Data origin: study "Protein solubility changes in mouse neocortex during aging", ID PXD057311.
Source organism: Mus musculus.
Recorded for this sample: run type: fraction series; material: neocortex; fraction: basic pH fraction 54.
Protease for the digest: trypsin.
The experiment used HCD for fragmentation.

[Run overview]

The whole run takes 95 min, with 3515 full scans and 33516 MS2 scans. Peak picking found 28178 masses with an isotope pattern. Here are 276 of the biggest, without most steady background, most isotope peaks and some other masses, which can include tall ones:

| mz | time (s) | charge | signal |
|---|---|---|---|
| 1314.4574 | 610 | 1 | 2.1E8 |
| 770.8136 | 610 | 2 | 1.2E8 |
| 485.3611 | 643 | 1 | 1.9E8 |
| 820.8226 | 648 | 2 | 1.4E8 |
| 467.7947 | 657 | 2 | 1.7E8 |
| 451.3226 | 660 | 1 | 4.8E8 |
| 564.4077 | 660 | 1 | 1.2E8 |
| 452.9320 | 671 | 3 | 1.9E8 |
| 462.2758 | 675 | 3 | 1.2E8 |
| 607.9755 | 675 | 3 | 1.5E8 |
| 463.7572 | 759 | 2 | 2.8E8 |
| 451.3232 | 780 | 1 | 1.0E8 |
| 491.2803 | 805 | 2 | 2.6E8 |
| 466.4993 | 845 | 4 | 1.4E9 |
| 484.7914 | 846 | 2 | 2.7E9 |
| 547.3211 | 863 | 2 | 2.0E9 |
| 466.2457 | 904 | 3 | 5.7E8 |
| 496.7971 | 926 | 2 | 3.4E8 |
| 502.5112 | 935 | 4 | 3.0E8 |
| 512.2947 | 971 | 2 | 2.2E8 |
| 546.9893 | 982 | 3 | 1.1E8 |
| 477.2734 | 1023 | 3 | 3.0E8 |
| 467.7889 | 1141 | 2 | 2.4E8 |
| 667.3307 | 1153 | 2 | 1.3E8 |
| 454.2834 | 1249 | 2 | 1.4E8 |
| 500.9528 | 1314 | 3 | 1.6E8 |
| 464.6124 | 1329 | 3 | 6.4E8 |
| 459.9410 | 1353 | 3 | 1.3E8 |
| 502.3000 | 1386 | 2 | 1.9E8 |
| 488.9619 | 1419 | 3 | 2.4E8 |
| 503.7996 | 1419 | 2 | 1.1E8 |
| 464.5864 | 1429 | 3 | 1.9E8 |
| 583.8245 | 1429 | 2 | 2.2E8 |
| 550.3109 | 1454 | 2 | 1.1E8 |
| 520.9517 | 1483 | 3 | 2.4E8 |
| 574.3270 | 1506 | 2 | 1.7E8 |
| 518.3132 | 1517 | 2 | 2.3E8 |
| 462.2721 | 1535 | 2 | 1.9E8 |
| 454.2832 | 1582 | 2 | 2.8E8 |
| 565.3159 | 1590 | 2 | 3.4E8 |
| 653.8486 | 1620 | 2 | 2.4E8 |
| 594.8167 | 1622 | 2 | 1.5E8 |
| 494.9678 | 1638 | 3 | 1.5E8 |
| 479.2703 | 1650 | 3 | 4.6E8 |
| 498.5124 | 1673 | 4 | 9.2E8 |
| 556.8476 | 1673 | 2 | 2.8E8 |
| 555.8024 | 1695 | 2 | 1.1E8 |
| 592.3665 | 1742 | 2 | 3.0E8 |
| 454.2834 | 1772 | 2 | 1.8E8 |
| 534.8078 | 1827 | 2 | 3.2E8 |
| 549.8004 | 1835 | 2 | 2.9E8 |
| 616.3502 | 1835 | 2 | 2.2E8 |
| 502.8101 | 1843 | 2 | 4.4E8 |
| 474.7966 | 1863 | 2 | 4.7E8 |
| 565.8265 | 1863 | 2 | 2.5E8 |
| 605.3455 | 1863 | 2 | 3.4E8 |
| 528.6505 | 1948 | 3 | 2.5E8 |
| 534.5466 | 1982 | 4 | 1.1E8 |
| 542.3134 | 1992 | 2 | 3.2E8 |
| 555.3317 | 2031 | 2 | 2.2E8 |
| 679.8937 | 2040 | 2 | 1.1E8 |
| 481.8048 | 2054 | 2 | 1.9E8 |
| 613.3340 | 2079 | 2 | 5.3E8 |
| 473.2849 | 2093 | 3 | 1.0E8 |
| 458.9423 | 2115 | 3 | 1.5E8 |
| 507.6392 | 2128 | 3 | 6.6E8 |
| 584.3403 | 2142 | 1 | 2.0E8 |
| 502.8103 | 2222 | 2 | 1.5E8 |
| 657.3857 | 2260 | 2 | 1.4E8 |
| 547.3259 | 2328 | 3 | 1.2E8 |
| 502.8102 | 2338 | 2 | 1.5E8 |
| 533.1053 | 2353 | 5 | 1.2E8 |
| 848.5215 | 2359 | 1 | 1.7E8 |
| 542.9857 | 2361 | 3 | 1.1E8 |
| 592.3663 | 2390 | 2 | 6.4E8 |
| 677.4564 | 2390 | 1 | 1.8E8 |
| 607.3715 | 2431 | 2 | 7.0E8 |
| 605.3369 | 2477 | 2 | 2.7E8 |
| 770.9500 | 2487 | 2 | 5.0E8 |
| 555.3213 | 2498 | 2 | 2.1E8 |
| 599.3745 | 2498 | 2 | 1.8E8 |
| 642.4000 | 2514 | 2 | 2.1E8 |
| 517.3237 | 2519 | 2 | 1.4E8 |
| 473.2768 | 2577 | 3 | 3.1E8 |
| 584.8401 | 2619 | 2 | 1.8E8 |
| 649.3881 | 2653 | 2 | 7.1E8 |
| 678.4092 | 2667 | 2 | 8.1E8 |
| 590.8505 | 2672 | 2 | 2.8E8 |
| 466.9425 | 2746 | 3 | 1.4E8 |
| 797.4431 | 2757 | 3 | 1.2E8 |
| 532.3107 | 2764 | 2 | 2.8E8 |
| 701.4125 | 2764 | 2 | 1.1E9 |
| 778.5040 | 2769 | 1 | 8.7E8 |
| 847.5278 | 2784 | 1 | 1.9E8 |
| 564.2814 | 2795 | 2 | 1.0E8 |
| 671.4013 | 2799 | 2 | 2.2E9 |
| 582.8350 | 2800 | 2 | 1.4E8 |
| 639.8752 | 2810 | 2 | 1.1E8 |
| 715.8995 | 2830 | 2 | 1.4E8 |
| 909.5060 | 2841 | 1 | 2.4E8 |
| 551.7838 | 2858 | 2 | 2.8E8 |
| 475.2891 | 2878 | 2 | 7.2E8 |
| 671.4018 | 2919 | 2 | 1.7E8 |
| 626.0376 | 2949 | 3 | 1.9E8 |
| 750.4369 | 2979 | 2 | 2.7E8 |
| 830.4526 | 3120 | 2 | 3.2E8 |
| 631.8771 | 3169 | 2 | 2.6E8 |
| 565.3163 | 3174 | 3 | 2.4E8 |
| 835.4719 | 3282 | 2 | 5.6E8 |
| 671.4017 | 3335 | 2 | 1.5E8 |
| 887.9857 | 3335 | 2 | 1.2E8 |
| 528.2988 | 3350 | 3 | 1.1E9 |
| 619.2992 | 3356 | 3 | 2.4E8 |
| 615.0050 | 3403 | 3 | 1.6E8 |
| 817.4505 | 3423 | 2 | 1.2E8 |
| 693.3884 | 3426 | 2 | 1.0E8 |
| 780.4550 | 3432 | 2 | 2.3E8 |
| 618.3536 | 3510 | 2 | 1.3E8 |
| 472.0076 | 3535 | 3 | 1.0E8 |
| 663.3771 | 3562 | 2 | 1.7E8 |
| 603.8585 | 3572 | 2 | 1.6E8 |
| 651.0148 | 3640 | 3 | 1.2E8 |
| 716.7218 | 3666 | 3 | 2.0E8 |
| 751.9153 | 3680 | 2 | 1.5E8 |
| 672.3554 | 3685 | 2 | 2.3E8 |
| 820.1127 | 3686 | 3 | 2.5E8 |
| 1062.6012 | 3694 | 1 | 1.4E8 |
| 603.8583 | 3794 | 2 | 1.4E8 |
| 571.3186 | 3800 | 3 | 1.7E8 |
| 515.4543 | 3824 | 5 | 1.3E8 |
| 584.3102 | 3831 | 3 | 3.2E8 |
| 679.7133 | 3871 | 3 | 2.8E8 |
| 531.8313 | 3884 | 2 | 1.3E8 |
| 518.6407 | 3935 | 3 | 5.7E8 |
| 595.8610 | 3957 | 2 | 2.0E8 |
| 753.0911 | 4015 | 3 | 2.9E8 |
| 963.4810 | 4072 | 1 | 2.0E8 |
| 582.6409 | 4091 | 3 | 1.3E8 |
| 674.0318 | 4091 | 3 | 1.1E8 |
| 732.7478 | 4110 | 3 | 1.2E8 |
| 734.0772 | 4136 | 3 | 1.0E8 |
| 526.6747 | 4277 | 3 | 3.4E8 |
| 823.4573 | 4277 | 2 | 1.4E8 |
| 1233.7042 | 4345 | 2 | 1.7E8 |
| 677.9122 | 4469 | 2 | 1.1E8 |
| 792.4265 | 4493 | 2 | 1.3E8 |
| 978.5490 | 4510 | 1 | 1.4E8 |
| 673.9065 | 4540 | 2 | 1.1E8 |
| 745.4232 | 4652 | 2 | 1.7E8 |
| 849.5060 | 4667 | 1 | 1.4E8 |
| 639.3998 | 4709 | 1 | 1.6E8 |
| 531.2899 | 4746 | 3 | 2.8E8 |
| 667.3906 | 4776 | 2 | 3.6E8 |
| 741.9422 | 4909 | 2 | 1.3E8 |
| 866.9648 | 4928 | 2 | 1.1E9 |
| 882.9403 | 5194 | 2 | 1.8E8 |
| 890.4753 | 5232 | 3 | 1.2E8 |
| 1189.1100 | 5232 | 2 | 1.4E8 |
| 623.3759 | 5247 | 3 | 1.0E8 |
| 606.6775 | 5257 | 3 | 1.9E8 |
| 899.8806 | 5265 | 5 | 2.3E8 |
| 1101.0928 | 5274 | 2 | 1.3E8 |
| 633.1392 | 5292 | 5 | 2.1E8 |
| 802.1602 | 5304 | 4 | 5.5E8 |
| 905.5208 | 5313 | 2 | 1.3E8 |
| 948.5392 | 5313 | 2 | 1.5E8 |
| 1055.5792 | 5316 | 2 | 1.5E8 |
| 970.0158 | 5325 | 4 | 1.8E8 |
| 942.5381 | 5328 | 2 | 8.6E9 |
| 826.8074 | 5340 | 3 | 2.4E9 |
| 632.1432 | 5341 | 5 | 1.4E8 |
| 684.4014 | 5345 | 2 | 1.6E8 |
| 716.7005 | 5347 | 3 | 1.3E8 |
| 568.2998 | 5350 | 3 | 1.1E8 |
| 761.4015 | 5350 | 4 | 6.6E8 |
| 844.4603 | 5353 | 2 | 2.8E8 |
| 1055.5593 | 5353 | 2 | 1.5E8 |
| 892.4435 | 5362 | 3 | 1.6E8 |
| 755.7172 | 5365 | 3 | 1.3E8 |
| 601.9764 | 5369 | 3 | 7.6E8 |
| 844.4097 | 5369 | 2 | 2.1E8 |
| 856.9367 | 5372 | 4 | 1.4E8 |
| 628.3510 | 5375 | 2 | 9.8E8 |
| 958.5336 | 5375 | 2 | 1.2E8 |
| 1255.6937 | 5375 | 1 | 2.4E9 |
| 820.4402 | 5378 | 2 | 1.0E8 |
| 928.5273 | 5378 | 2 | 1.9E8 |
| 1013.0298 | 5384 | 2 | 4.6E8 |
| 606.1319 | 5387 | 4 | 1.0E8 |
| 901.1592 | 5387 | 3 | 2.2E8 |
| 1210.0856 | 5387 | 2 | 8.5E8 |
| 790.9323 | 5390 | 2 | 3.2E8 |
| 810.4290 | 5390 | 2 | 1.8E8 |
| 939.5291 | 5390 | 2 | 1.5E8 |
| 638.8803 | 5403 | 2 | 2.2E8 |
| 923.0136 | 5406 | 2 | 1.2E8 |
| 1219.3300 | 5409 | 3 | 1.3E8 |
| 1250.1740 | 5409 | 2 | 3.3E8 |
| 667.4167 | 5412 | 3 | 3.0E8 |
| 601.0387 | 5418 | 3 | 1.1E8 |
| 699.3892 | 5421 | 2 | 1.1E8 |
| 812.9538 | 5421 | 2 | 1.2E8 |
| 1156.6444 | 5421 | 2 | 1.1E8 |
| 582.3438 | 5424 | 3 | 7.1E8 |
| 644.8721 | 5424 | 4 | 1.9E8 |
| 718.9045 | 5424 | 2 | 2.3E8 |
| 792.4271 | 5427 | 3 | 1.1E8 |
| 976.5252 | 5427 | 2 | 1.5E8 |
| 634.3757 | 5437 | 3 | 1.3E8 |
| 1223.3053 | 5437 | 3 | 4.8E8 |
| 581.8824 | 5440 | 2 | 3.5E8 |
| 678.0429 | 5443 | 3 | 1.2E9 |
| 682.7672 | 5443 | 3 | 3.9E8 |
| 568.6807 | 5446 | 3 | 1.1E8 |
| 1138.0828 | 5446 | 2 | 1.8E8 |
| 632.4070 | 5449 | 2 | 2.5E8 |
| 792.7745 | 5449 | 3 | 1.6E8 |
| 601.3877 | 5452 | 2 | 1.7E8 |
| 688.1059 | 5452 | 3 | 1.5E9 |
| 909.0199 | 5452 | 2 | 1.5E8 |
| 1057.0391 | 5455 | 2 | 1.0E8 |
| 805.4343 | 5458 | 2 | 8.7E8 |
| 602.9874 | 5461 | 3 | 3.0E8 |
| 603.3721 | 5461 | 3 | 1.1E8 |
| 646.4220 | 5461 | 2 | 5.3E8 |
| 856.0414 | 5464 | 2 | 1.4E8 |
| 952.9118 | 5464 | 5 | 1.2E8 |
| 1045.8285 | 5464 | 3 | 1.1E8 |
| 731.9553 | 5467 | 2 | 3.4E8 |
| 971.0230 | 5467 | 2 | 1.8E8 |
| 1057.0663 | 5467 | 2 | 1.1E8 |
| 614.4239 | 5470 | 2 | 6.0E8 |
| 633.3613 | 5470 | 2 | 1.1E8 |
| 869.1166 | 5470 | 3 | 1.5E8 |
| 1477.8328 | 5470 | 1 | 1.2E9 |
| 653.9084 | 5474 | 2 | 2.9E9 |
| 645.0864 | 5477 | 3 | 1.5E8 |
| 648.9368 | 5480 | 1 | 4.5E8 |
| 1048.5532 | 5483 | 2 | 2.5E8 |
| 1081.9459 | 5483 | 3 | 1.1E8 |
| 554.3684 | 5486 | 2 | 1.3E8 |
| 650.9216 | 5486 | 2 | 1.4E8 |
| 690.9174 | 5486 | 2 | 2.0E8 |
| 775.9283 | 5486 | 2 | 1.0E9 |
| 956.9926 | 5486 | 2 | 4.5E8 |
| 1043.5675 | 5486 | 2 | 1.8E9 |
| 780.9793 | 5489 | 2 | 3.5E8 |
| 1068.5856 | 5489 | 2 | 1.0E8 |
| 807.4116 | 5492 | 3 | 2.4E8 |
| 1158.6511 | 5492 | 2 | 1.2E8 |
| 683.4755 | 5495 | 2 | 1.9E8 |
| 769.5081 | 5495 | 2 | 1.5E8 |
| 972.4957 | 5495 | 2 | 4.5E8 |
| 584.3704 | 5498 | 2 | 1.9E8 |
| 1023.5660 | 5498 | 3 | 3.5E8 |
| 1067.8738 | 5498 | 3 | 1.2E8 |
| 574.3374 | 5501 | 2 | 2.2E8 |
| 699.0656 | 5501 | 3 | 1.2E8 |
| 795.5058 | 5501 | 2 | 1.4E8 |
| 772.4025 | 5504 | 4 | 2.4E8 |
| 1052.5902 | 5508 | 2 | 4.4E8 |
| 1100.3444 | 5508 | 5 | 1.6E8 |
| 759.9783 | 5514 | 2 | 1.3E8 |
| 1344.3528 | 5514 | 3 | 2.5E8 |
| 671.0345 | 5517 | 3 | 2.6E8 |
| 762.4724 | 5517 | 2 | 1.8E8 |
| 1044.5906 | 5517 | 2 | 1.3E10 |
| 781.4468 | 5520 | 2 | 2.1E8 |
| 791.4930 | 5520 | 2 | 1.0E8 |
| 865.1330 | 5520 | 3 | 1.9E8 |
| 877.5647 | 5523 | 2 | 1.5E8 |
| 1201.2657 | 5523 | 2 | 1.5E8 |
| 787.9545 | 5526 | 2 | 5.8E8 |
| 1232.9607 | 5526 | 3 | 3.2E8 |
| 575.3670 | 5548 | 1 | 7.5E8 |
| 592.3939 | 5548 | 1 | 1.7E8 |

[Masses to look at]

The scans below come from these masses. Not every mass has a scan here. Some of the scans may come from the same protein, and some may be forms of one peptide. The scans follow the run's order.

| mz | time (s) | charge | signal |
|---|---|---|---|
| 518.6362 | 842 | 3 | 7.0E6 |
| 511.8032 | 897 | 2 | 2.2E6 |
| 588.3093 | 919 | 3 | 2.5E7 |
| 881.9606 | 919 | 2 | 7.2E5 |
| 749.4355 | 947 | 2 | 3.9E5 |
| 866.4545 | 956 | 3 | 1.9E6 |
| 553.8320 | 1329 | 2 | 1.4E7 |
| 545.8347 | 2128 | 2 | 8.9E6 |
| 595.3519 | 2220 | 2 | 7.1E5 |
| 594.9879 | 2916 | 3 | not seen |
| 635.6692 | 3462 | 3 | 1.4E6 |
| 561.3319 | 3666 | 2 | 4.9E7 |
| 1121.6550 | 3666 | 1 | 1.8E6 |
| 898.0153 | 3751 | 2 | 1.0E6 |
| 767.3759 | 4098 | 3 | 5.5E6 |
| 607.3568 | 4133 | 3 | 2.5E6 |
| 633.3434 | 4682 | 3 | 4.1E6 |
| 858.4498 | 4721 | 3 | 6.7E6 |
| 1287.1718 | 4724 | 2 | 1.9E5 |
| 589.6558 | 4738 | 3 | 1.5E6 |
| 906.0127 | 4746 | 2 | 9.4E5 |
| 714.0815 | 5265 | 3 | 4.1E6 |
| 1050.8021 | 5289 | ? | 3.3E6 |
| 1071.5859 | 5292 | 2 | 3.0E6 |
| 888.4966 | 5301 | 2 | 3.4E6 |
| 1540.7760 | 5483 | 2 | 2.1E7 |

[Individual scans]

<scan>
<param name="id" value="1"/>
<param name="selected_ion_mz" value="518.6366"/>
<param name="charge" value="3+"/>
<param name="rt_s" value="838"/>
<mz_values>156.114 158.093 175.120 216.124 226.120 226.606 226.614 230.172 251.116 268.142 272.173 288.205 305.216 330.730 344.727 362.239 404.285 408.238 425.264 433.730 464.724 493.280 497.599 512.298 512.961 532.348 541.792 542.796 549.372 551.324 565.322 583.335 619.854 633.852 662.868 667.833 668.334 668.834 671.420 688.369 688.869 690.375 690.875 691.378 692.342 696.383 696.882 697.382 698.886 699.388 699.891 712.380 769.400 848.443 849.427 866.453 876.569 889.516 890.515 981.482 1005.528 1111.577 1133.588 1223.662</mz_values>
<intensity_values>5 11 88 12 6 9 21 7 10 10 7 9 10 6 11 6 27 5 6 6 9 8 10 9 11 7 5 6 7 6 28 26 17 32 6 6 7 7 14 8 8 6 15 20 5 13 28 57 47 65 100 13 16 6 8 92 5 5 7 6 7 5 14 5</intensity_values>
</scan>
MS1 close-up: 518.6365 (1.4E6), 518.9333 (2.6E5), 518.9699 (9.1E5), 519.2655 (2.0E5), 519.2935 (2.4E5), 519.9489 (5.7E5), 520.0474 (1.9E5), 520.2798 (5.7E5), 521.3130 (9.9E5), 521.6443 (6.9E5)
ID: (tmtpro)-VQRPGEASHLR (prob. 0.99)
Explained peaks: y1-17 (158.093); y1 (175.120); y2 (288.205); whole tag (305.216); b3^2 (344.727); b1 (404.285); y3-17 (408.238); y3 (425.264); y8^2 (433.730); y4 (512.298); precursor-17^3 (512.961); b2 (532.348); b8^2 (565.322); y5 (583.335); b9^2 (633.852); b3-17 (671.420); y6 (712.380); y7 (769.400); y8-18 (848.443); y8-17 (849.427); y8 (866.453); y9-17 (1005.528); y10-17 (1133.588)

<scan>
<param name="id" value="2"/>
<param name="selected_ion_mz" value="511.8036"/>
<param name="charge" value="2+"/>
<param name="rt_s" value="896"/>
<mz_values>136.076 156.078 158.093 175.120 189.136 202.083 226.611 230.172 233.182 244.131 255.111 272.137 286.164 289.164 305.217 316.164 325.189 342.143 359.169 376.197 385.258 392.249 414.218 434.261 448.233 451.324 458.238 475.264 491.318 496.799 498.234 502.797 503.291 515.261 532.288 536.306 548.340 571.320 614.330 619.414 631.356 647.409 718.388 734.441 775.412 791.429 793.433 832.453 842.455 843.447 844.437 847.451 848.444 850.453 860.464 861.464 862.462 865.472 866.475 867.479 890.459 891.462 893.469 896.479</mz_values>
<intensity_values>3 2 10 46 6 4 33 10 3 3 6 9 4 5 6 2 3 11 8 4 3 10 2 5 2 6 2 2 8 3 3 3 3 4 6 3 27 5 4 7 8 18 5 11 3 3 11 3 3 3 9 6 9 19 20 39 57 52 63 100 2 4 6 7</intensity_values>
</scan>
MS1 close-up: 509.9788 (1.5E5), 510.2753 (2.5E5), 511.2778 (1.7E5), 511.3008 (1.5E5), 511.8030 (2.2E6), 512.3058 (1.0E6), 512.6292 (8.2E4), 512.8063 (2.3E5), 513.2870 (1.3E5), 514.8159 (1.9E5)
ID: (tmtpro)-SVGVSNR (prob. 0.99)
Explained peaks: y1-17 (158.093); y1 (175.120); int(GVS) (244.131); y2-17 (272.137); y2 (289.164); whole tag (305.217); y3-17 (359.169); y3 (376.197); b1 (392.249); y4-17 (458.238); y4 (475.264); b2 (491.318); precursor-18^2 (502.797); precursor-17^2 (503.291); y5-17 (515.261); y5 (532.288); b3 (548.340); y6-17 (614.330); a4 (619.414); y6 (631.356); b4 (647.409); b5 (734.441)

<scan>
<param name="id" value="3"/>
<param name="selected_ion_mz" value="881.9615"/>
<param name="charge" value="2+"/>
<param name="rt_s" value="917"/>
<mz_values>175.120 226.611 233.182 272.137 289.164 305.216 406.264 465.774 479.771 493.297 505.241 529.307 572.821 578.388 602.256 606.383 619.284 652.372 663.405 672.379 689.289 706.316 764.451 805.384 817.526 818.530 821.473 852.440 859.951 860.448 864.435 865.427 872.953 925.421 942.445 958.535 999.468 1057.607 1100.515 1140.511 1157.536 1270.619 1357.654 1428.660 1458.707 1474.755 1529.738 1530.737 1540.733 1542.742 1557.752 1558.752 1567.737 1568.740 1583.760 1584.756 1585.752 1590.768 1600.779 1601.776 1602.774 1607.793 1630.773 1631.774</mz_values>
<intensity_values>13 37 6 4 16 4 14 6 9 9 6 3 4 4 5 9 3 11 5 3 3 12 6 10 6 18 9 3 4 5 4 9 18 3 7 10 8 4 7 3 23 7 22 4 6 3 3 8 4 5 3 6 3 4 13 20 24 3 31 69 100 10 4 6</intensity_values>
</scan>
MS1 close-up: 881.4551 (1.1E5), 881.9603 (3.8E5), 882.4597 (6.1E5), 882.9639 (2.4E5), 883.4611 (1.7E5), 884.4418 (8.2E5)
ID: (tmtpro)-TSLGTGHVSNSENR (prob. 0.99)
Explained peaks: y1 (175.120); y2-17 (272.137); y2 (289.164); whole tag (305.216); b1 (406.264); b7^2 (479.771); b2 (493.297); y4 (505.241); b8^2 (529.307); b9^2 (572.821); a3 (578.388); y5-17 (602.256); b3 (606.383); y5 (619.284); b4 (663.405); y6-17 (689.289); y6 (706.316); b5 (764.451); y7 (805.384); b6 (821.473); precursor-18^2 (872.953); y8-17 (925.421); y8 (942.445); b7 (958.535); y9 (999.468); b8 (1057.607); y10 (1100.515); y11-17 (1140.511); y11 (1157.536); y12 (1270.619); y13 (1357.654); b12 (1474.755)

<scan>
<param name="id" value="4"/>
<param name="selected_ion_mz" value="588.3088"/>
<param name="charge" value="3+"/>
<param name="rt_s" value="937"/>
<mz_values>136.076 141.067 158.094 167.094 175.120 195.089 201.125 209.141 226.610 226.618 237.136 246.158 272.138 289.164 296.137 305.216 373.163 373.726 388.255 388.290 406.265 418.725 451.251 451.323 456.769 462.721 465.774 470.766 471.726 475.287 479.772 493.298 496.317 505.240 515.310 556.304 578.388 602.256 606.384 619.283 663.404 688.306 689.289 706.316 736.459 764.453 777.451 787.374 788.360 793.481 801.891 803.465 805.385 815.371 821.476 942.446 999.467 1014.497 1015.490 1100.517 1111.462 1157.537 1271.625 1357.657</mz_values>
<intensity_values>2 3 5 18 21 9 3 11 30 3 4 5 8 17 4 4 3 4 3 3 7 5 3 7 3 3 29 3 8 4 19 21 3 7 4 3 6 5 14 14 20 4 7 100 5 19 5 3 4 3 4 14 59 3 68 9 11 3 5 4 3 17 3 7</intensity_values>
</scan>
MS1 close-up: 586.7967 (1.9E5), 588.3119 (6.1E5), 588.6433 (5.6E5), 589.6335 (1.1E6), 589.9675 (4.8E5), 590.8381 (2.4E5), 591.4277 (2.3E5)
Same neutral mass as scan 3, at another charge and at about the same time. Recurring here: that scan's y5, y6, y7, y8, y9, y10, y11 and y13.
ID: (tmtpro)-TSLGTGHVSNSENR (prob. 0.99)
Explained peaks: y1-17 (158.094); int(GH-28) (167.094); y1 (175.120); int(GH) (195.089); int(SL) (201.125); int(HV-28) (209.141); int(HV) (237.136); y2-17 (272.138); y2 (289.164); int(TGH) (296.137); whole tag (305.216); b1 (406.265); y8-18^2 (462.721); b7-18^2 (470.766); y8^2 (471.726); b2-18 (475.287); b7^2 (479.772); b2 (493.298); y4 (505.240); a3 (578.388); y5-17 (602.256); b3 (606.384); y5 (619.283); b4 (663.404); y6-18 (688.306); y6-17 (689.289); y6 (706.316); a5 (736.459); b5 (764.453); y7-18 (787.374); y7-17 (788.360); a6 (793.481); b6-18 (803.465); y7 (805.385); b6 (821.476); y8 (942.446); y9 (999.467); y10 (1100.517); y11 (1157.537); y13 (1357.657)

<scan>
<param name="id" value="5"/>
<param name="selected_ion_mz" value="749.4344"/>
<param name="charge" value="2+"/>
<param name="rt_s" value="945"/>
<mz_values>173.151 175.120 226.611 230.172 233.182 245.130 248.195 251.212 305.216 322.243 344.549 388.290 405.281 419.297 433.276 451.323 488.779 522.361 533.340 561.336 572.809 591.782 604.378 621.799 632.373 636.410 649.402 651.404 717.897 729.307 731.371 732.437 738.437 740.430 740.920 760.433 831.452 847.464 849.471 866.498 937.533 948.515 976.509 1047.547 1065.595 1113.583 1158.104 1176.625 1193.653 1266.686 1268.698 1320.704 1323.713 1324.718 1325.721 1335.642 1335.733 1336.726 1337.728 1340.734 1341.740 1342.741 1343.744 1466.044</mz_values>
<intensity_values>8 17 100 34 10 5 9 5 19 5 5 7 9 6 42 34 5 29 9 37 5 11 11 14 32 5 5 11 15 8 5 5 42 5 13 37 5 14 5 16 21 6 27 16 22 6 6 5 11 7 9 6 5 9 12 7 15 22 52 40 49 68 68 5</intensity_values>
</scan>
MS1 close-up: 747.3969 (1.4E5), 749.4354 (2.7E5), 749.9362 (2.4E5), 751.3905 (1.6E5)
ID: (tmtpro)-QQAQSEAK(tmtpro) (prob. 0.99)
Explained peaks: whole tag (305.216); a1 (405.281); b1 (433.276); y1 (451.323); y2 (522.361); a2 (533.340); b2 (561.336); a3 (604.378); b3 (632.373); y3 (651.404); a4 (732.437); y4 (738.437); precursor-18^2 (740.430); precursor-17^2 (740.920); b4 (760.433); b5 (847.464); y5-17 (849.471); y5 (866.498); y6 (937.533); a6 (948.515); b6 (976.509); b7 (1047.547); y7 (1065.595)

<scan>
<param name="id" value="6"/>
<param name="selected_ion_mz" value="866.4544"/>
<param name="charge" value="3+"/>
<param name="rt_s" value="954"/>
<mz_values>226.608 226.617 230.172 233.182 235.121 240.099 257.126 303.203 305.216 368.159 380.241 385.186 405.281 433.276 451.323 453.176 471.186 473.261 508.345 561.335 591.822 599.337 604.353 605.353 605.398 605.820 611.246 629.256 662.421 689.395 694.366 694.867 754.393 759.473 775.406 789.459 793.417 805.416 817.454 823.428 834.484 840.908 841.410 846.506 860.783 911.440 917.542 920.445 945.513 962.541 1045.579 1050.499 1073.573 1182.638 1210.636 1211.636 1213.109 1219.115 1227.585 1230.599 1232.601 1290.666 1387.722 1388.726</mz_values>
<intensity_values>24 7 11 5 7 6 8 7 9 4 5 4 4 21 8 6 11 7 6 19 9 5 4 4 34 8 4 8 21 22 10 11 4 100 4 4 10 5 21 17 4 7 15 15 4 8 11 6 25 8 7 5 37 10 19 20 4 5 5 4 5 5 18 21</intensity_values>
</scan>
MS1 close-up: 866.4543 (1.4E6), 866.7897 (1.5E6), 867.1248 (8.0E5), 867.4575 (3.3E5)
ID: (tmtpro)-QQQQQQHPGGSGDASPGPGK(tmtpro) (prob. 0.99)
Explained peaks: int(HP) (235.121); int(QQ) (257.126); y3^2 (303.203); whole tag (305.216); y5^2 (380.241); int(QQQ) (385.186); a1 (405.281); b1 (433.276); y1 (451.323); int(PGGSGD) (471.186); y2 (508.345); b2 (561.335); y3 (605.398); b7^2 (605.820); y4 (662.421); b3 (689.395); y13^2 (694.366); y13^2+i (694.867); y5 (759.473); a4 (789.459); b4 (817.454); b13^2 (840.908); y6 (846.506); precursor-17^3 (860.783); y7 (917.542); b5 (945.513); a6 (1045.579); b6 (1073.573); a7 (1182.638); b7 (1210.636); b7+i (1211.636); y12 (1290.666); y13 (1387.722); y13+i (1388.726)

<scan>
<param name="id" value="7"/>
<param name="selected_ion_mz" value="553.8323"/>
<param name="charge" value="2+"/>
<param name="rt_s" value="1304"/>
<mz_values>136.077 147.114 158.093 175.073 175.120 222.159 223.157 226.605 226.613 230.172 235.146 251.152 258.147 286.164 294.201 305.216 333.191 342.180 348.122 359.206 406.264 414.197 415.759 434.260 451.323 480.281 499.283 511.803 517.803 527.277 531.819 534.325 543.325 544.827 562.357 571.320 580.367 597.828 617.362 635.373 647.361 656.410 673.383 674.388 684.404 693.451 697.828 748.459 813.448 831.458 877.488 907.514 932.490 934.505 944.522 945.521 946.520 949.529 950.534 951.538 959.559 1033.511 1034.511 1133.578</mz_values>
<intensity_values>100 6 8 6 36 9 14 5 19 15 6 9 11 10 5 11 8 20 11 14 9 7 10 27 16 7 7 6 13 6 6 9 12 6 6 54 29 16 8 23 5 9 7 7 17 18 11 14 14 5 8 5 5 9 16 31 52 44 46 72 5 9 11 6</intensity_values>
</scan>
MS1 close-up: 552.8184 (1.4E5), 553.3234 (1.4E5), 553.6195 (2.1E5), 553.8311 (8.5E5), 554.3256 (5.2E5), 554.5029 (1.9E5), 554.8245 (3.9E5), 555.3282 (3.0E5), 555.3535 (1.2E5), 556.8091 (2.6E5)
ID: (tmtpro)-TQTLPSR (prob. 0.90)
Explained peaks: y1-17 (158.093); y1 (175.120); whole tag (305.216); y3-17 (342.180); y3 (359.206); b1 (406.264); b2 (534.325); precursor-18^2 (544.827); b3-18 (617.362); b3 (635.373); b4 (748.459)

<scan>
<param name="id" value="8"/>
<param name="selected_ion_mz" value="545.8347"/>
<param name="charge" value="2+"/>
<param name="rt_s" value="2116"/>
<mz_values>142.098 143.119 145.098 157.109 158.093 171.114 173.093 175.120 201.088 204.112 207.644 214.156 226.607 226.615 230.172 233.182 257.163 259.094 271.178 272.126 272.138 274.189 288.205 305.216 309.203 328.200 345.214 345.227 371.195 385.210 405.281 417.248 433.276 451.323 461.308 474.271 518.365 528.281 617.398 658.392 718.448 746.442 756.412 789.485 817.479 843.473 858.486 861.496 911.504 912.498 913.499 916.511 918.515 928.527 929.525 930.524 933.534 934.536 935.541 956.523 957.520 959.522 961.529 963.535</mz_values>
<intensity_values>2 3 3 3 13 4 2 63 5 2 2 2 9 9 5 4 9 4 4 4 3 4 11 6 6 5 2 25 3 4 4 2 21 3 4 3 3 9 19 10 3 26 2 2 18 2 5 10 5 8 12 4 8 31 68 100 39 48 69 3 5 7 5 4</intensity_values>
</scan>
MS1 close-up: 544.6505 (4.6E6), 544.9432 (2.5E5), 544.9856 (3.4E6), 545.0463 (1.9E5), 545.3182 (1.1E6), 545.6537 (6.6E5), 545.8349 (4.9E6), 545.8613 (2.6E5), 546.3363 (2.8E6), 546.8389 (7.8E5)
ID: (tmtpro)-QIAEAVR (prob. 0.65); (tmtpro)-QLAEAVR (prob. 0.30)
Explained peaks, taking the likeliest candidate: y1-18 (157.109); y1-17 (158.093); y1 (175.120); y2-17 (257.163); int(AEA) (272.126); y2 (274.189); whole tag (305.216); y3-17 (328.200); y3 (345.227); int(AEAV) (371.195); int(IAEA) (385.210); a1 (405.281); b1 (433.276); y4 (474.271); a2 (518.365); y5-17 (528.281); b3 (617.398); y6 (658.392); a4 (718.448); b4 (746.442); a5 (789.485); b5 (817.479)

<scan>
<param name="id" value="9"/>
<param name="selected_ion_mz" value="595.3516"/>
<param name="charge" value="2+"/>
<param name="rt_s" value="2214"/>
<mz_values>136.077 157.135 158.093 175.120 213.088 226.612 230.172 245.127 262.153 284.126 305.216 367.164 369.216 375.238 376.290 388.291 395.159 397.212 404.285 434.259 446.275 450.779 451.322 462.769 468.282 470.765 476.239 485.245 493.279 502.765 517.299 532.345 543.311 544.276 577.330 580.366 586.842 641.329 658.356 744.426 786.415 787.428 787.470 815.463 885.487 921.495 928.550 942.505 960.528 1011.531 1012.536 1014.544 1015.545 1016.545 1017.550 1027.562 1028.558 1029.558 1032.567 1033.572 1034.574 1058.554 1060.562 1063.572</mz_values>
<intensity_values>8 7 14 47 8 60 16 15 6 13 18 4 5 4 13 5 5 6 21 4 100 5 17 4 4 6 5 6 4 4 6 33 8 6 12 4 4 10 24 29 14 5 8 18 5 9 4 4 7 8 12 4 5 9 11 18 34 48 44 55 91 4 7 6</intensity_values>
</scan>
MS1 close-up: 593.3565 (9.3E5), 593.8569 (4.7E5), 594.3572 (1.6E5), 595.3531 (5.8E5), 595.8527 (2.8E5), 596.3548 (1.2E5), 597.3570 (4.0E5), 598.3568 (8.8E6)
ID: (tmtpro)-VQPDAISR (prob. 0.99)
Explained peaks: y1-17 (158.093); y1 (175.120); y2-17 (245.127); y2 (262.153); int(PDA) (284.126); whole tag (305.216); y3 (375.238); a1 (376.290); int(PDAI) (397.212); b1 (404.285); y4 (446.275); b2 (532.345); y5-17 (544.276); precursor-17^2 (586.842); y6-17 (641.329); y6 (658.356); b4 (744.426); y7 (786.415); a5 (787.470); b5 (815.463); b6 (928.550)

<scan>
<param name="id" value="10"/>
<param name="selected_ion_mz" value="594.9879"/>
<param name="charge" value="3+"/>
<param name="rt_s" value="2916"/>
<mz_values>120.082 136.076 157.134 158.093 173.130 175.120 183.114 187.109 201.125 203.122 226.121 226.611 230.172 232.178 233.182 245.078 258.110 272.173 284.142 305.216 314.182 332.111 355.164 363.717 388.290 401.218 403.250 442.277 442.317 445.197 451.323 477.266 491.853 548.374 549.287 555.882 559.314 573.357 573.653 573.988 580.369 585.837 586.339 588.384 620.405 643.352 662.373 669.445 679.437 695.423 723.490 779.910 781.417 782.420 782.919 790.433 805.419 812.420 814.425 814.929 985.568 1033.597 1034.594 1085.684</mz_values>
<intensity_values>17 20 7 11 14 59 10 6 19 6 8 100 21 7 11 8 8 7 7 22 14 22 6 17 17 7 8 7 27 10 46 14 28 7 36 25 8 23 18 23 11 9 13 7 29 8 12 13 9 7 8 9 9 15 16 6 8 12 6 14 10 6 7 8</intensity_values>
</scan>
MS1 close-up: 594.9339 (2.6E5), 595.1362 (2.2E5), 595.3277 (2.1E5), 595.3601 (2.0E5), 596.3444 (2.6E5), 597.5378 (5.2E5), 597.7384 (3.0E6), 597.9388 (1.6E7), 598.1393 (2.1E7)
ID: (tmtpro)-EDIQSVM(ox)TEVRR (prob. 0.90)
Explained peaks: y1-17 (158.093); y1 (175.120); whole tag (305.216); b2 (549.287); precursor-64^3 (573.653); precursor-64^3+i (573.988); y5-17 (643.352); b3 (662.373); b4 (790.433)

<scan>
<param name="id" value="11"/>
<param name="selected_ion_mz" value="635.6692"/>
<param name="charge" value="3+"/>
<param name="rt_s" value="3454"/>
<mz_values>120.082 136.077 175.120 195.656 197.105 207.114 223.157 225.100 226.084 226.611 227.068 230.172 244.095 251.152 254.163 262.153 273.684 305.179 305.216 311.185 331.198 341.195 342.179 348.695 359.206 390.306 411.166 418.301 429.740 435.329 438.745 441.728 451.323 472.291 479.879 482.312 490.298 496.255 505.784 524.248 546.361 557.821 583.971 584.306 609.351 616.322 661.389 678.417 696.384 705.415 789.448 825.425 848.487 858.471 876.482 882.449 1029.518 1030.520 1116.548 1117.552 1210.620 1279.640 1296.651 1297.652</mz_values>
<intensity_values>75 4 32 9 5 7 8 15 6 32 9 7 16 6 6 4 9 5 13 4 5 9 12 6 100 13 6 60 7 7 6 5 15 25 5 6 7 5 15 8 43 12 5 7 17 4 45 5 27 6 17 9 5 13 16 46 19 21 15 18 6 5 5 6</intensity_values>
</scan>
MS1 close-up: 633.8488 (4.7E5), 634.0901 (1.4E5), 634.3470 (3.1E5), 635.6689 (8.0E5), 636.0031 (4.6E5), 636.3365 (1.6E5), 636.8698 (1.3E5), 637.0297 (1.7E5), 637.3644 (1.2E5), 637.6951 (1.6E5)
ID: (tmtpro)-IQDQSFGESHIPSR (prob. 0.99)
Explained peaks: immonium F (120.082); y1 (175.120); int(SH-28) (197.105); int(HI-28) (223.157); int(SH) (225.100); int(QD) (244.095); int(HI) (251.152); y2 (262.153); y5^2 (305.179); whole tag (305.216); y3-18 (341.195); y3-17 (342.179); y6^2 (348.695); y3 (359.206); a1 (390.306); int(GESH) (411.166); b1 (418.301); y8^2 (441.728); y4 (472.291); b2 (546.361); y5 (609.351); b3 (661.389); y6 (696.384); b4 (789.448); y7 (825.425); a5 (848.487); b5-18 (858.471); b5 (876.482); y8 (882.449); y9 (1029.518); y9+i (1030.520); y10 (1116.548); y10+i (1117.552); b9 (1296.651); b9+i (1297.652)

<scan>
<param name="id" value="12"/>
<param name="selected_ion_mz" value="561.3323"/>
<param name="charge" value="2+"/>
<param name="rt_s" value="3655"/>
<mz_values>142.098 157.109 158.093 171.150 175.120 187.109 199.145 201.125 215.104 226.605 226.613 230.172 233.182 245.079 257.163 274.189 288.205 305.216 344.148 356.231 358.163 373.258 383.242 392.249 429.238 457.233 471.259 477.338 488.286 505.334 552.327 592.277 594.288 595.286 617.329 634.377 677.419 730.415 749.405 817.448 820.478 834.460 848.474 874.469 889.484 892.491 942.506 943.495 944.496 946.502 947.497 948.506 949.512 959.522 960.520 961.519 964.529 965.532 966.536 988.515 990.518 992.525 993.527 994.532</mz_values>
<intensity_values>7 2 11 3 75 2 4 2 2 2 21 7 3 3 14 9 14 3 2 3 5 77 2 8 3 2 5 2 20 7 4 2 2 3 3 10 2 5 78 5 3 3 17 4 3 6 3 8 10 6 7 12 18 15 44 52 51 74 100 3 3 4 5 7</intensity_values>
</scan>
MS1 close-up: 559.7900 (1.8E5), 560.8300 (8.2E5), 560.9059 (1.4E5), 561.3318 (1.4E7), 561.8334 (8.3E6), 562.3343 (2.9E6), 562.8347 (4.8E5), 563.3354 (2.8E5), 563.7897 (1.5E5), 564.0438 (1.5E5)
ID: (tmtpro)-SLEDVVR (prob. 0.99)
Explained peaks: y1-18 (157.109); y1-17 (158.093); y1 (175.120); y2-17 (257.163); y2 (274.189); whole tag (305.216); int(EDV) (344.148); y3-17 (356.231); int(LED) (358.163); y3 (373.258); b1 (392.249); int(LEDV) (457.233); y4-17 (471.259); a2 (477.338); y4 (488.286); b2 (505.334); precursor-18^2 (552.327); y5 (617.329); b3 (634.377); y6 (730.415); b4 (749.405); a5 (820.478); b5 (848.474)

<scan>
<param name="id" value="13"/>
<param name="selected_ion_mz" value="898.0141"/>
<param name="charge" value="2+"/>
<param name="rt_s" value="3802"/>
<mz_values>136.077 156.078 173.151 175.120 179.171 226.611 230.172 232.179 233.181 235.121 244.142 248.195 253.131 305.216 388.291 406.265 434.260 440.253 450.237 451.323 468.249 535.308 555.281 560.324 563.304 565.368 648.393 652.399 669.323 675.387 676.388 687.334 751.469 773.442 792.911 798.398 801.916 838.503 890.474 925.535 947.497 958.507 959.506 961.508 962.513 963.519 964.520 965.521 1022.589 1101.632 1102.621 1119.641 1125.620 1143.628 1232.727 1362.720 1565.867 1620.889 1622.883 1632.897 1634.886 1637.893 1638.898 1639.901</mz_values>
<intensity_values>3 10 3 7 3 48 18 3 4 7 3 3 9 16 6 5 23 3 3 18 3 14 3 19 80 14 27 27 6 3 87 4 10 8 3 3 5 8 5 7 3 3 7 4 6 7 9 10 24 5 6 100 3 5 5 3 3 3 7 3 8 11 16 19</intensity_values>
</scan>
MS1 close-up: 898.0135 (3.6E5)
ID: (tmtpro)-EELPPSSVSNK(tmtpro) (prob. 0.99)
Explained peaks: whole tag (305.216); a1 (406.265); b1 (434.260); y1 (451.323); int(PPSSV) (468.249); a2 (535.308); int(PPSSVS) (555.281); y8^2 (560.324); b2 (563.304); y2 (565.368); a3 (648.393); y3 (652.399); b3 (676.388); y4 (751.469); b4 (773.442); y5 (838.503); y6 (925.535); y7 (1022.589); y8-18 (1101.632); y8-17 (1102.621); y8 (1119.641); b8-18 (1125.620); b8 (1143.628); y9 (1232.727)

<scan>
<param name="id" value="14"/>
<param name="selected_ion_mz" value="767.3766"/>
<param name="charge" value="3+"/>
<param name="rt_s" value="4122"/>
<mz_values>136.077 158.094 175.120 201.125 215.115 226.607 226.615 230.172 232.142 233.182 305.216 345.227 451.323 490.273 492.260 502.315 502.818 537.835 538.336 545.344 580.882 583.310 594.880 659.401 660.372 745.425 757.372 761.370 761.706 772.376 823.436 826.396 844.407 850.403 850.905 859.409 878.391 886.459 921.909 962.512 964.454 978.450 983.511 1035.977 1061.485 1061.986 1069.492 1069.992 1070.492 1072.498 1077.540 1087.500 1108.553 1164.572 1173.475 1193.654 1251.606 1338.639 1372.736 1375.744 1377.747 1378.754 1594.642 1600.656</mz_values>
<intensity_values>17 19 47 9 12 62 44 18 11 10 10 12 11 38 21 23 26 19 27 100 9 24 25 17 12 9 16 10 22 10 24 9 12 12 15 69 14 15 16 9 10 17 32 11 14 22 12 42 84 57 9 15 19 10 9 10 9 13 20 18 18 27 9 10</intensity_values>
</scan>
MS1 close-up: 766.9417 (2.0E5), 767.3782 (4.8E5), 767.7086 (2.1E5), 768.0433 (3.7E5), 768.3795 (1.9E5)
ID: (tmtpro)-YDSSSTSSSDRYDSLLGR (prob. 0.99)
Explained peaks: immonium Y (136.077); y1-17 (158.094); y1 (175.120); int(SL) (201.125); y2-17 (215.115); y2 (232.142); whole tag (305.216); y3 (345.227); y8^2 (490.273); y5 (545.344); b2 (583.310); y6 (660.372); b4 (757.372); precursor-18^3 (761.370); precursor-17^3 (761.706); y14^2 (772.376); y7 (823.436); b5-18 (826.396); b5 (844.407); y16-18^2 (850.403); y16-18^2+i (850.905); y16^2 (859.409); b13^2 (878.391); b14^2 (921.909); y8-17 (962.512); b15^2 (978.450); y9-17 (1077.540); y10-17 (1164.572); y11-17 (1251.606); y12-17 (1338.639)

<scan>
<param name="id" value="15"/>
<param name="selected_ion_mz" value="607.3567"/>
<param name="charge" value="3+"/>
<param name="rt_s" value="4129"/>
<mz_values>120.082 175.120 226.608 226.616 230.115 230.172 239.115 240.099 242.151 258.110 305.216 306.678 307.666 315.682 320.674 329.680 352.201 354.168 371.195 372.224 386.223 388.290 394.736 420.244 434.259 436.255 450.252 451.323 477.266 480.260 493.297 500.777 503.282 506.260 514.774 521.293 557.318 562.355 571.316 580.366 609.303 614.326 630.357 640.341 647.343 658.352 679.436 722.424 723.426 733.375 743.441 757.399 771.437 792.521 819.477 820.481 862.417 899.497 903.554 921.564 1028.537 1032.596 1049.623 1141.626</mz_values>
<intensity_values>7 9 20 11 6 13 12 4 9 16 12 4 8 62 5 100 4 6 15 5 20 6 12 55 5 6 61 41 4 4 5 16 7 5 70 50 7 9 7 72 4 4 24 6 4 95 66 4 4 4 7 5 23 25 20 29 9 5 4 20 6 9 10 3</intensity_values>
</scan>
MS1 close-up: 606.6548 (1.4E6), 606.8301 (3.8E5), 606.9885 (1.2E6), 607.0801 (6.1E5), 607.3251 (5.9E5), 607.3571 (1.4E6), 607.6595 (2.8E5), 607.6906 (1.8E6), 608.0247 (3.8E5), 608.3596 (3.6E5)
ID: (tmtpro)-DTHIQEIVEK(tmtpro) (prob. 0.99)
Explained peaks: int(QE-28) (230.115); int(TH) (239.115); int(QE-18) (240.099); int(IQ) (242.151); int(QE) (258.110); whole tag (305.216); b3-18^2 (320.674); b3^2 (329.680); int(THI) (352.201); int(IQE) (371.195); b4^2 (386.223); b1 (420.244); b5^2 (450.252); y1 (451.323); int(THIQ) (480.260); a2 (493.297); b2-18 (503.282); b6-17^2 (506.260); b6^2 (514.774); b2 (521.293); y2-18 (562.355); b7^2 (571.316); y2 (580.366); a3 (630.357); b3-18 (640.341); b3 (658.352); y3 (679.436); a4 (743.441); b4 (771.437); y4 (792.521); b5 (899.497); y5-18 (903.554); y5 (921.564); b6 (1028.537); y6-17 (1032.596); y6 (1049.623); b7 (1141.626)
Likely co-fragmented peptide: (tmtpro)-DPESEHPSVTLFR, 3+, precursor 606.65. Ions: y1 (175.120); y6 (722.424); b4 (733.375); y7 (819.477); b5 (862.417)

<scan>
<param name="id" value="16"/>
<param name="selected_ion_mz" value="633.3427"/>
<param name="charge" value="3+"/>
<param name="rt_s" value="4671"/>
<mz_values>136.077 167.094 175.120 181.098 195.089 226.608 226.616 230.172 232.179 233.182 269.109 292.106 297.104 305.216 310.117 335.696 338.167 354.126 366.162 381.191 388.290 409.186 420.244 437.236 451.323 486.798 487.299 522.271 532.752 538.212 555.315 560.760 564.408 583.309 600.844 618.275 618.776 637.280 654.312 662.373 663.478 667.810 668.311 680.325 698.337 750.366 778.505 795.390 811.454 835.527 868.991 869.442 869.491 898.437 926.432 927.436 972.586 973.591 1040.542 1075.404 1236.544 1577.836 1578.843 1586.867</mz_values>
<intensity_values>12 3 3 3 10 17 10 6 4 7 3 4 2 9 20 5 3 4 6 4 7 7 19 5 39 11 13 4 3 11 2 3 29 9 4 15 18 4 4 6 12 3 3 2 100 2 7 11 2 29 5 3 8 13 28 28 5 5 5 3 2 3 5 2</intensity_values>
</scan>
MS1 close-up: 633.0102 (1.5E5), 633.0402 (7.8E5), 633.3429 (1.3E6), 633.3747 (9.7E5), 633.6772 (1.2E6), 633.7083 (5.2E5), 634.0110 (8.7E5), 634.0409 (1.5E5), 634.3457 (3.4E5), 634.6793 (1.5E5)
ID: (tmtpro)-DYDPMHGDVIK(tmtpro) (prob. 0.99)
Explained peaks: immonium Y (136.077); int(HG-28) (167.094); int(HG) (195.089); int(MH) (269.109); whole tag (305.216); int(HGD) (310.117); int(PMH) (366.162); int(HGDV) (409.186); b1 (420.244); y1 (451.323); y6^2 (486.798); y6^2+i (487.299); int(PMHGD) (538.212); a2 (555.315); b7^2 (560.760); y2 (564.408); b2 (583.309); y8^2 (600.844); b8^2 (618.275); b8^2+i (618.776); int(PMHGDV) (637.280); y3 (663.478); b9^2 (667.810); b9^2+i (668.311); b3-18 (680.325); b3 (698.337); y4 (778.505); b4 (795.390); y5 (835.527); a5 (898.437); b5 (926.432); b5+i (927.436); y6 (972.586); y6+i (973.591)

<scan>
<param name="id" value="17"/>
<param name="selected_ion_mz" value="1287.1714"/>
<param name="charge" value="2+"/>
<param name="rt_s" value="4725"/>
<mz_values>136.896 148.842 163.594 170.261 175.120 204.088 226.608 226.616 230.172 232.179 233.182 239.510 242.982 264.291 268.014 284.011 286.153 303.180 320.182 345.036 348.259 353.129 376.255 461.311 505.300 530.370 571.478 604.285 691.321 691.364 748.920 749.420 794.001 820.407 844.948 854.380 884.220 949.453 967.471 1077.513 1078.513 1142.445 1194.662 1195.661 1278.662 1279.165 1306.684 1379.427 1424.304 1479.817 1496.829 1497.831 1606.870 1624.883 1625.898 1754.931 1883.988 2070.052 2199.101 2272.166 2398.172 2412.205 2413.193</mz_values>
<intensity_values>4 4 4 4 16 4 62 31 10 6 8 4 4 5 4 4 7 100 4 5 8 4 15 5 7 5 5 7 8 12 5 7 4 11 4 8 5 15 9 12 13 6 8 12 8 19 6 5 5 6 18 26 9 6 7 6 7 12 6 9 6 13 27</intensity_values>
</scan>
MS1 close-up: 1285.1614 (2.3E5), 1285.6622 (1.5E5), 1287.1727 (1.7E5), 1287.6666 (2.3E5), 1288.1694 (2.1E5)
ID: (tmtpro)-AEGEEEQPK(tmtpro)LYSWDQR (prob. 0.99)
Explained peaks: y1 (175.120); y2-17 (286.153); y2 (303.180); a1 (348.259); b1 (376.255); b2 (505.300); int(PK(tmtpro)) (530.370); y4 (604.285); y5 (691.321); b4 (691.364); y9^2 (748.920); y9^2+i (749.420); b5 (820.407); y6 (854.380); b6 (949.453); y7 (967.471); b7 (1077.513); b7+i (1078.513); precursor-17^2 (1278.662); precursor-17^2+i (1279.165); y9-17 (1479.817); y9 (1496.829); y9+i (1497.831); b9 (1606.870); y10 (1624.883); y10+i (1625.898)

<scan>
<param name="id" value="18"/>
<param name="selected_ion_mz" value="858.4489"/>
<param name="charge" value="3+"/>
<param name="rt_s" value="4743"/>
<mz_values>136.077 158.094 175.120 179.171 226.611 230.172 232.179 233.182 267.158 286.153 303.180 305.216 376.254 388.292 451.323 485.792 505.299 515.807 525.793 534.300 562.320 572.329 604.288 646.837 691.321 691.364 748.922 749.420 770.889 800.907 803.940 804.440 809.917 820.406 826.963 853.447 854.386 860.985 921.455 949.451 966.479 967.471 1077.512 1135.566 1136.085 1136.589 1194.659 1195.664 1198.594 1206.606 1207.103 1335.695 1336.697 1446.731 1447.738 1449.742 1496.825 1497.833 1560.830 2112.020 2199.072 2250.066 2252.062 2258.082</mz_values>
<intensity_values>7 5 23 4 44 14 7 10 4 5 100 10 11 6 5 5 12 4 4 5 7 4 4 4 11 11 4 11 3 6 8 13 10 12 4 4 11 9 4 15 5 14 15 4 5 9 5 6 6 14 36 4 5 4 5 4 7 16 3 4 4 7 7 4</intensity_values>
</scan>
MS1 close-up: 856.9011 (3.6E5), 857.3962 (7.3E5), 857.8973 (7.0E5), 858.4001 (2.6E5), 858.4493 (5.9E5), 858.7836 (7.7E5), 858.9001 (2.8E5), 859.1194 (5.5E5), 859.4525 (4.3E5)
The same neutral mass as scan 17, at another charge and at about the same time. Shared peaks include scan 17's y1, y2, y4, y5, y6, y7, y9 and y9^2.
ID: (tmtpro)-AEGEEEQPK(tmtpro)LYSWDQR (prob. 0.99)
Explained peaks: immonium Y (136.077); y1-17 (158.094); y1 (175.120); y2-17 (286.153); y2 (303.180); whole tag (305.216); b1 (376.254); b2 (505.299); b3 (562.320); y4 (604.288); y5 (691.321); b4 (691.364); y9^2 (748.922); b9^2 (803.940); y10-17^2 (804.440); b5 (820.406); y6 (854.386); a6 (921.455); b6 (949.451); y7 (967.471); b7 (1077.512); b14^2 (1136.085); b14^2+i (1136.589); y9 (1496.825)

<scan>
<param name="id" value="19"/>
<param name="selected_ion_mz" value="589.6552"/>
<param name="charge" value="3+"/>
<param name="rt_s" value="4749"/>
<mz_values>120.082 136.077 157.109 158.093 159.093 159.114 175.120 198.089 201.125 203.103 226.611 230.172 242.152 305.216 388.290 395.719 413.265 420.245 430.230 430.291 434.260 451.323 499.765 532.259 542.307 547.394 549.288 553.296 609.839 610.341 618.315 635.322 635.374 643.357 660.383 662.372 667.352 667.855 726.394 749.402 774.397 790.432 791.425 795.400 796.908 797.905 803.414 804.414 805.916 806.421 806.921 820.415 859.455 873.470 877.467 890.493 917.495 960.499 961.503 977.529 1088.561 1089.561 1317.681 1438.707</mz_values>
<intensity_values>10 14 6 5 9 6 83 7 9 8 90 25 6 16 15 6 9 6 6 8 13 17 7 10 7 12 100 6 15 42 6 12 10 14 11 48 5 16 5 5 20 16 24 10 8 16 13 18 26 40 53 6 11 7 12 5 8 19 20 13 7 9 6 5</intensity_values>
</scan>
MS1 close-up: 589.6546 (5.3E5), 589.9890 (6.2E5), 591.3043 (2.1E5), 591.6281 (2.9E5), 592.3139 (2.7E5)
Relative to scan 10, this peptide measures about 16.00 Da lighter. Shared peaks include scan 10's b2, b3, b4 and y1.
ID: (tmtpro)-EDIQSVMTEVRR (prob. 0.99)
Explained peaks: y1-18 (157.109); y1-17 (158.093); y1 (175.120); int(IQ) (242.152); whole tag (305.216); y3-17 (413.265); y3 (430.291); b1 (434.260); y4-17 (542.307); b2 (549.288); y9^2 (553.296); y10^2 (609.839); y5-17 (643.357); y5 (660.383); b3 (662.372); y11^2 (667.352); y6-17 (774.397); b4 (790.432); y6 (791.425); b5-18 (859.455); y7-17 (873.470); b5 (877.467); y7 (890.493); y8-17 (960.499); y8-17+i (961.503); y8 (977.529); y9-17 (1088.561); b7-18 (1089.561)

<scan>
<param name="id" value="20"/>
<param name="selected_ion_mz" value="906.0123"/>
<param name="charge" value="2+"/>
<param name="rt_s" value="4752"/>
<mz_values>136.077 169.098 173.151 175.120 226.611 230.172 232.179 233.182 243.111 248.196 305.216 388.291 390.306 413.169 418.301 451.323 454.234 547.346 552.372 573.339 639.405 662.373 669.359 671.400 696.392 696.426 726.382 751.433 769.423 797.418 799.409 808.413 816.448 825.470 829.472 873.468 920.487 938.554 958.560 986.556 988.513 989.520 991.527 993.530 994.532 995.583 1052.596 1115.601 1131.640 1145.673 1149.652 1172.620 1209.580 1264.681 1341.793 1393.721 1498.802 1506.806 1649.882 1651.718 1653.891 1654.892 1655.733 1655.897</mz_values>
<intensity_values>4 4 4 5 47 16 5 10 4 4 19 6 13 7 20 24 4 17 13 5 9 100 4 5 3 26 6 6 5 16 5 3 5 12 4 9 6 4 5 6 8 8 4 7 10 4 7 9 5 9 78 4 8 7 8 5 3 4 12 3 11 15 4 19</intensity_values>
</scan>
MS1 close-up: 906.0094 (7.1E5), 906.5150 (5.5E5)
ID: (tmtpro)-LEDPGGLEGSTK(tmtpro) (prob. 0.99)
Explained peaks: whole tag (305.216); a1 (390.306); b1 (418.301); y1 (451.323); int(PGGLE) (454.234); b2 (547.346); y2 (552.372); y3 (639.405); b3 (662.373); y4 (696.426); b5 (816.448); y5 (825.470); b6 (873.468); y6 (938.554); a7 (958.560); b7 (986.556); y7 (995.583); y8 (1052.596); b8 (1115.601); y9-18 (1131.640); y9 (1149.652); b9 (1172.620); y10 (1264.681); y11 (1393.721)

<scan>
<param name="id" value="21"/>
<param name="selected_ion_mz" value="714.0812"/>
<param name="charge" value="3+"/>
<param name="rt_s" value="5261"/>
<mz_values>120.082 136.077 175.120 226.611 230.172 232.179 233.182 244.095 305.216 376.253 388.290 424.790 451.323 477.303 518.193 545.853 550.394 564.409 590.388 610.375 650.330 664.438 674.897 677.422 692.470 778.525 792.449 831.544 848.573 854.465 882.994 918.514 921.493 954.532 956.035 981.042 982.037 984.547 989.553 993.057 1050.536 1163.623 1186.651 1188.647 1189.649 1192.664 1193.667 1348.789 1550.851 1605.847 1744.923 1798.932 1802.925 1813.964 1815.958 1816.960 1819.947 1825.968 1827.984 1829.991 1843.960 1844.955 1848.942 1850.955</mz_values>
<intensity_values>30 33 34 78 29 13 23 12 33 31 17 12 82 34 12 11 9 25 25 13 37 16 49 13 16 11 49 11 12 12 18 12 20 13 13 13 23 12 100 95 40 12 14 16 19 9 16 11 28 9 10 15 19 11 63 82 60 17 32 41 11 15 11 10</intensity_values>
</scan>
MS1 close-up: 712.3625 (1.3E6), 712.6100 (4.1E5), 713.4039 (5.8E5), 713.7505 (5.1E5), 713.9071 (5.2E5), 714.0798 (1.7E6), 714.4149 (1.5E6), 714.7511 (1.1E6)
ID: (tmtpro)-ATISDEEIERQLK(tmtpro) (prob. 0.99)
Explained peaks: whole tag (305.216); b1 (376.253); y4^2 (424.790); y1 (451.323); b2 (477.303); y6^2 (545.853); y2 (564.409); b3 (590.388); y7^2 (610.375); y8^2 (674.897); b4 (677.422); y3 (692.470); b5 (792.449); y4-17 (831.544); y4 (848.573); y12^2 (882.994); b6 (921.493); b7 (1050.536); b8 (1163.623); y8 (1348.789); y10 (1550.851)

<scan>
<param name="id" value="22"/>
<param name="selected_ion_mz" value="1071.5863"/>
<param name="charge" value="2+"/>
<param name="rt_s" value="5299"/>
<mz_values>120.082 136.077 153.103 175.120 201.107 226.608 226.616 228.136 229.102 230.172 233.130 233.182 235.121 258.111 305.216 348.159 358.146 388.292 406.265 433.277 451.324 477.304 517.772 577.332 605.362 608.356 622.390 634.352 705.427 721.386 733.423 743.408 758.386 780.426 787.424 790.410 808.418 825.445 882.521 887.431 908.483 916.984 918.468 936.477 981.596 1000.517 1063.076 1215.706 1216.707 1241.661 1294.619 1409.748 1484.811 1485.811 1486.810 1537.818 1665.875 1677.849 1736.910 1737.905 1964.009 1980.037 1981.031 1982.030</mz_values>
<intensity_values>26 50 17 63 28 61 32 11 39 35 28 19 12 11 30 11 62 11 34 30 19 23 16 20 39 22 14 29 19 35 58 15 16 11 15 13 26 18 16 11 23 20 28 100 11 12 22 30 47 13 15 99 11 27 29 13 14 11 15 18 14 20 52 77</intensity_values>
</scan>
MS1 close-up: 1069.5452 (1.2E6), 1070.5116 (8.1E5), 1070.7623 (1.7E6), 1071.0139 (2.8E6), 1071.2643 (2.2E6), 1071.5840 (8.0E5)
ID: (tmtpro)-TAQQPAGLALENVASPDR (prob. 0.99)
Explained peaks: y1 (175.120); whole tag (305.216); b1 (406.265); b2 (477.304); b3 (605.362); a4 (705.427); b4 (733.423); y7 (758.386); y8 (887.431); y9 (1000.517); precursor-17^2 (1063.076); y12 (1241.661); y14 (1409.748); y15 (1537.818); y16 (1665.875); y17 (1736.910); y17+i (1737.905)

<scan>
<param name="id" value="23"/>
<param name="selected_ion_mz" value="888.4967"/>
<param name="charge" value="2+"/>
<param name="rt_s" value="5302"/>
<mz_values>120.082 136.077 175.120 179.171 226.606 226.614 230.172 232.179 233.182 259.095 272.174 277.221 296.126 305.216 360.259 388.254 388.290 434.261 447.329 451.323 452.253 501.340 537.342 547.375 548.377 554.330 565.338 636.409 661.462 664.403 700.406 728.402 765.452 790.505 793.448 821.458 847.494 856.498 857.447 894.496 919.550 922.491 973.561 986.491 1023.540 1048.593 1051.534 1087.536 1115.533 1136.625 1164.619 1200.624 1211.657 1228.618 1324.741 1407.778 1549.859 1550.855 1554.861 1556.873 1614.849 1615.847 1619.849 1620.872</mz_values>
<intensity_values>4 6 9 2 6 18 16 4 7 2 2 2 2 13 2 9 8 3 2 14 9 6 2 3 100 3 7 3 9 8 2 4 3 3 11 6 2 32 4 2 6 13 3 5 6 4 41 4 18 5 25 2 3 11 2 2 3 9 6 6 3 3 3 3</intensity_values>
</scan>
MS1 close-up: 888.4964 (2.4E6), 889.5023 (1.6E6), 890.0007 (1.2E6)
ID: (tmtpro)-M(ox)LYEEEIPK(tmtpro) (prob. 0.99)
Explained peaks: immonium Y (136.077); whole tag (305.216); y1 (451.323); b1 (452.253); b2-64 (501.340); a2 (537.342); y2 (548.377); b2 (565.338); y3 (661.462); b3-64 (664.403); a3 (700.406); b3 (728.402); y4 (790.505); b4-64 (793.448); precursor-64^2 (856.498); b4 (857.447); y5 (919.550); b5-64 (922.491); b5 (986.491); y6 (1048.593); b6-64 (1051.534); a6 (1087.536); b6 (1115.533); b7-64 (1164.619); a7 (1200.624); y7 (1211.657); b7 (1228.618); y8 (1324.741)

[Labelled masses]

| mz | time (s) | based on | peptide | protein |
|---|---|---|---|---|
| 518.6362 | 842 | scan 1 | (tmtpro)-VQRPGEASHLR | Sbf1 |
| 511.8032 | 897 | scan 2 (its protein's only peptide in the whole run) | (tmtpro)-SVGVSNR | Gigyf2 (rests on one peptide) |
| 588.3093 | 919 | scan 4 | (tmtpro)-TSLGTGHVSNSENR | Jcad |
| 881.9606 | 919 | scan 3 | (tmtpro)-TSLGTGHVSNSENR | Jcad |
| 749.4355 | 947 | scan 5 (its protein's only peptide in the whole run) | (tmtpro)-QQAQSEAK(tmtpro) | Ptprr (rests on one peptide) |
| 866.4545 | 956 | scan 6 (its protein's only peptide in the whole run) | (tmtpro)-QQQQQQHPGGSGDASPGPGK(tmtpro) | Ube2ql1 (rests on one peptide) |
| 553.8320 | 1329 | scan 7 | (tmtpro)-TQTLPSR | Brsk1 |
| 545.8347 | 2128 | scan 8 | (tmtpro)-QIAEAVR (I or L uncertain) | Mfn2 (or a close relative) |
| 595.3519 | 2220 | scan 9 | (tmtpro)-VQPDAISR | Sbf1 |
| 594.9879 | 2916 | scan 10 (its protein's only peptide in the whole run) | (tmtpro)-EDIQSVM(ox)TEVRR | Copb1 (rests on one peptide) |
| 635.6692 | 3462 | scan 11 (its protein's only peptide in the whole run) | (tmtpro)-IQDQSFGESHIPSR | Phactr4 (rests on one peptide) |
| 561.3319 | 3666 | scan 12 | (tmtpro)-SLEDVVR | Eif3a |
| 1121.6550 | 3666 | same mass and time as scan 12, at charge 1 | (tmtpro)-SLEDVVR | Eif3a |
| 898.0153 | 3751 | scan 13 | (tmtpro)-EELPPSSVSNK(tmtpro) | Relch |
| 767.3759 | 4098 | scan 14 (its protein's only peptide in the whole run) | (tmtpro)-YDSSSTSSSDRYDSLLGR | Ppp1r12a (rests on one peptide) |
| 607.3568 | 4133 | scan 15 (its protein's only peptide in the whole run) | (tmtpro)-DTHIQEIVEK(tmtpro) | Nmnat3 (rests on one peptide) |
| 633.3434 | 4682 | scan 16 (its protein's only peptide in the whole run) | (tmtpro)-DYDPMHGDVIK(tmtpro) | Lyn (rests on one peptide) |
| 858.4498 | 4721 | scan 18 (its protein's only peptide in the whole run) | (tmtpro)-AEGEEEQPK(tmtpro)LYSWDQR | Rp2 (rests on one peptide) |
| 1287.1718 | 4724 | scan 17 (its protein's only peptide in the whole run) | (tmtpro)-AEGEEEQPK(tmtpro)LYSWDQR | Rp2 (rests on one peptide) |
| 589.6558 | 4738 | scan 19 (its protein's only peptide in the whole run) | (tmtpro)-EDIQSVMTEVRR | Copb1 (rests on one peptide) |
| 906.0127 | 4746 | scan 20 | (tmtpro)-LEDPGGLEGSTK(tmtpro) | Ppp1r12b |
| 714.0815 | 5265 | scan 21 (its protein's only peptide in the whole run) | (tmtpro)-ATISDEEIERQLK(tmtpro) | Chmp2b (rests on one peptide) |
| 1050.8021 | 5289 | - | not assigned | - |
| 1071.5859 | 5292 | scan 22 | (tmtpro)-TAQQPAGLALENVASPDR | Jcad |
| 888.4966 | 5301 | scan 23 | (tmtpro)-M(ox)LYEEEIPK(tmtpro) | Ppp1r12b |
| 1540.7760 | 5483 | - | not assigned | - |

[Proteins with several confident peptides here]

- Scans 1 and 9: 2 peptides of Myotubularin-related protein 5 (Sbf1, Q6ZPE2). These scans cover residues 489-499 and 1645-1652 of its 1867 residues.
- Scans 3, 4 and 22: 2 peptides of Junctional cadherin 5-associated protein (Jcad, Q5DTX6). These scans cover residues 59-72 and 874-891 of its 1320 residues.
- Scans 20 and 23: 2 peptides of Protein phosphatase 1 regulatory subunit 12B (Ppp1r12b, Q8BG95). These scans cover residues 338-346 and 677-688 of its 976 residues.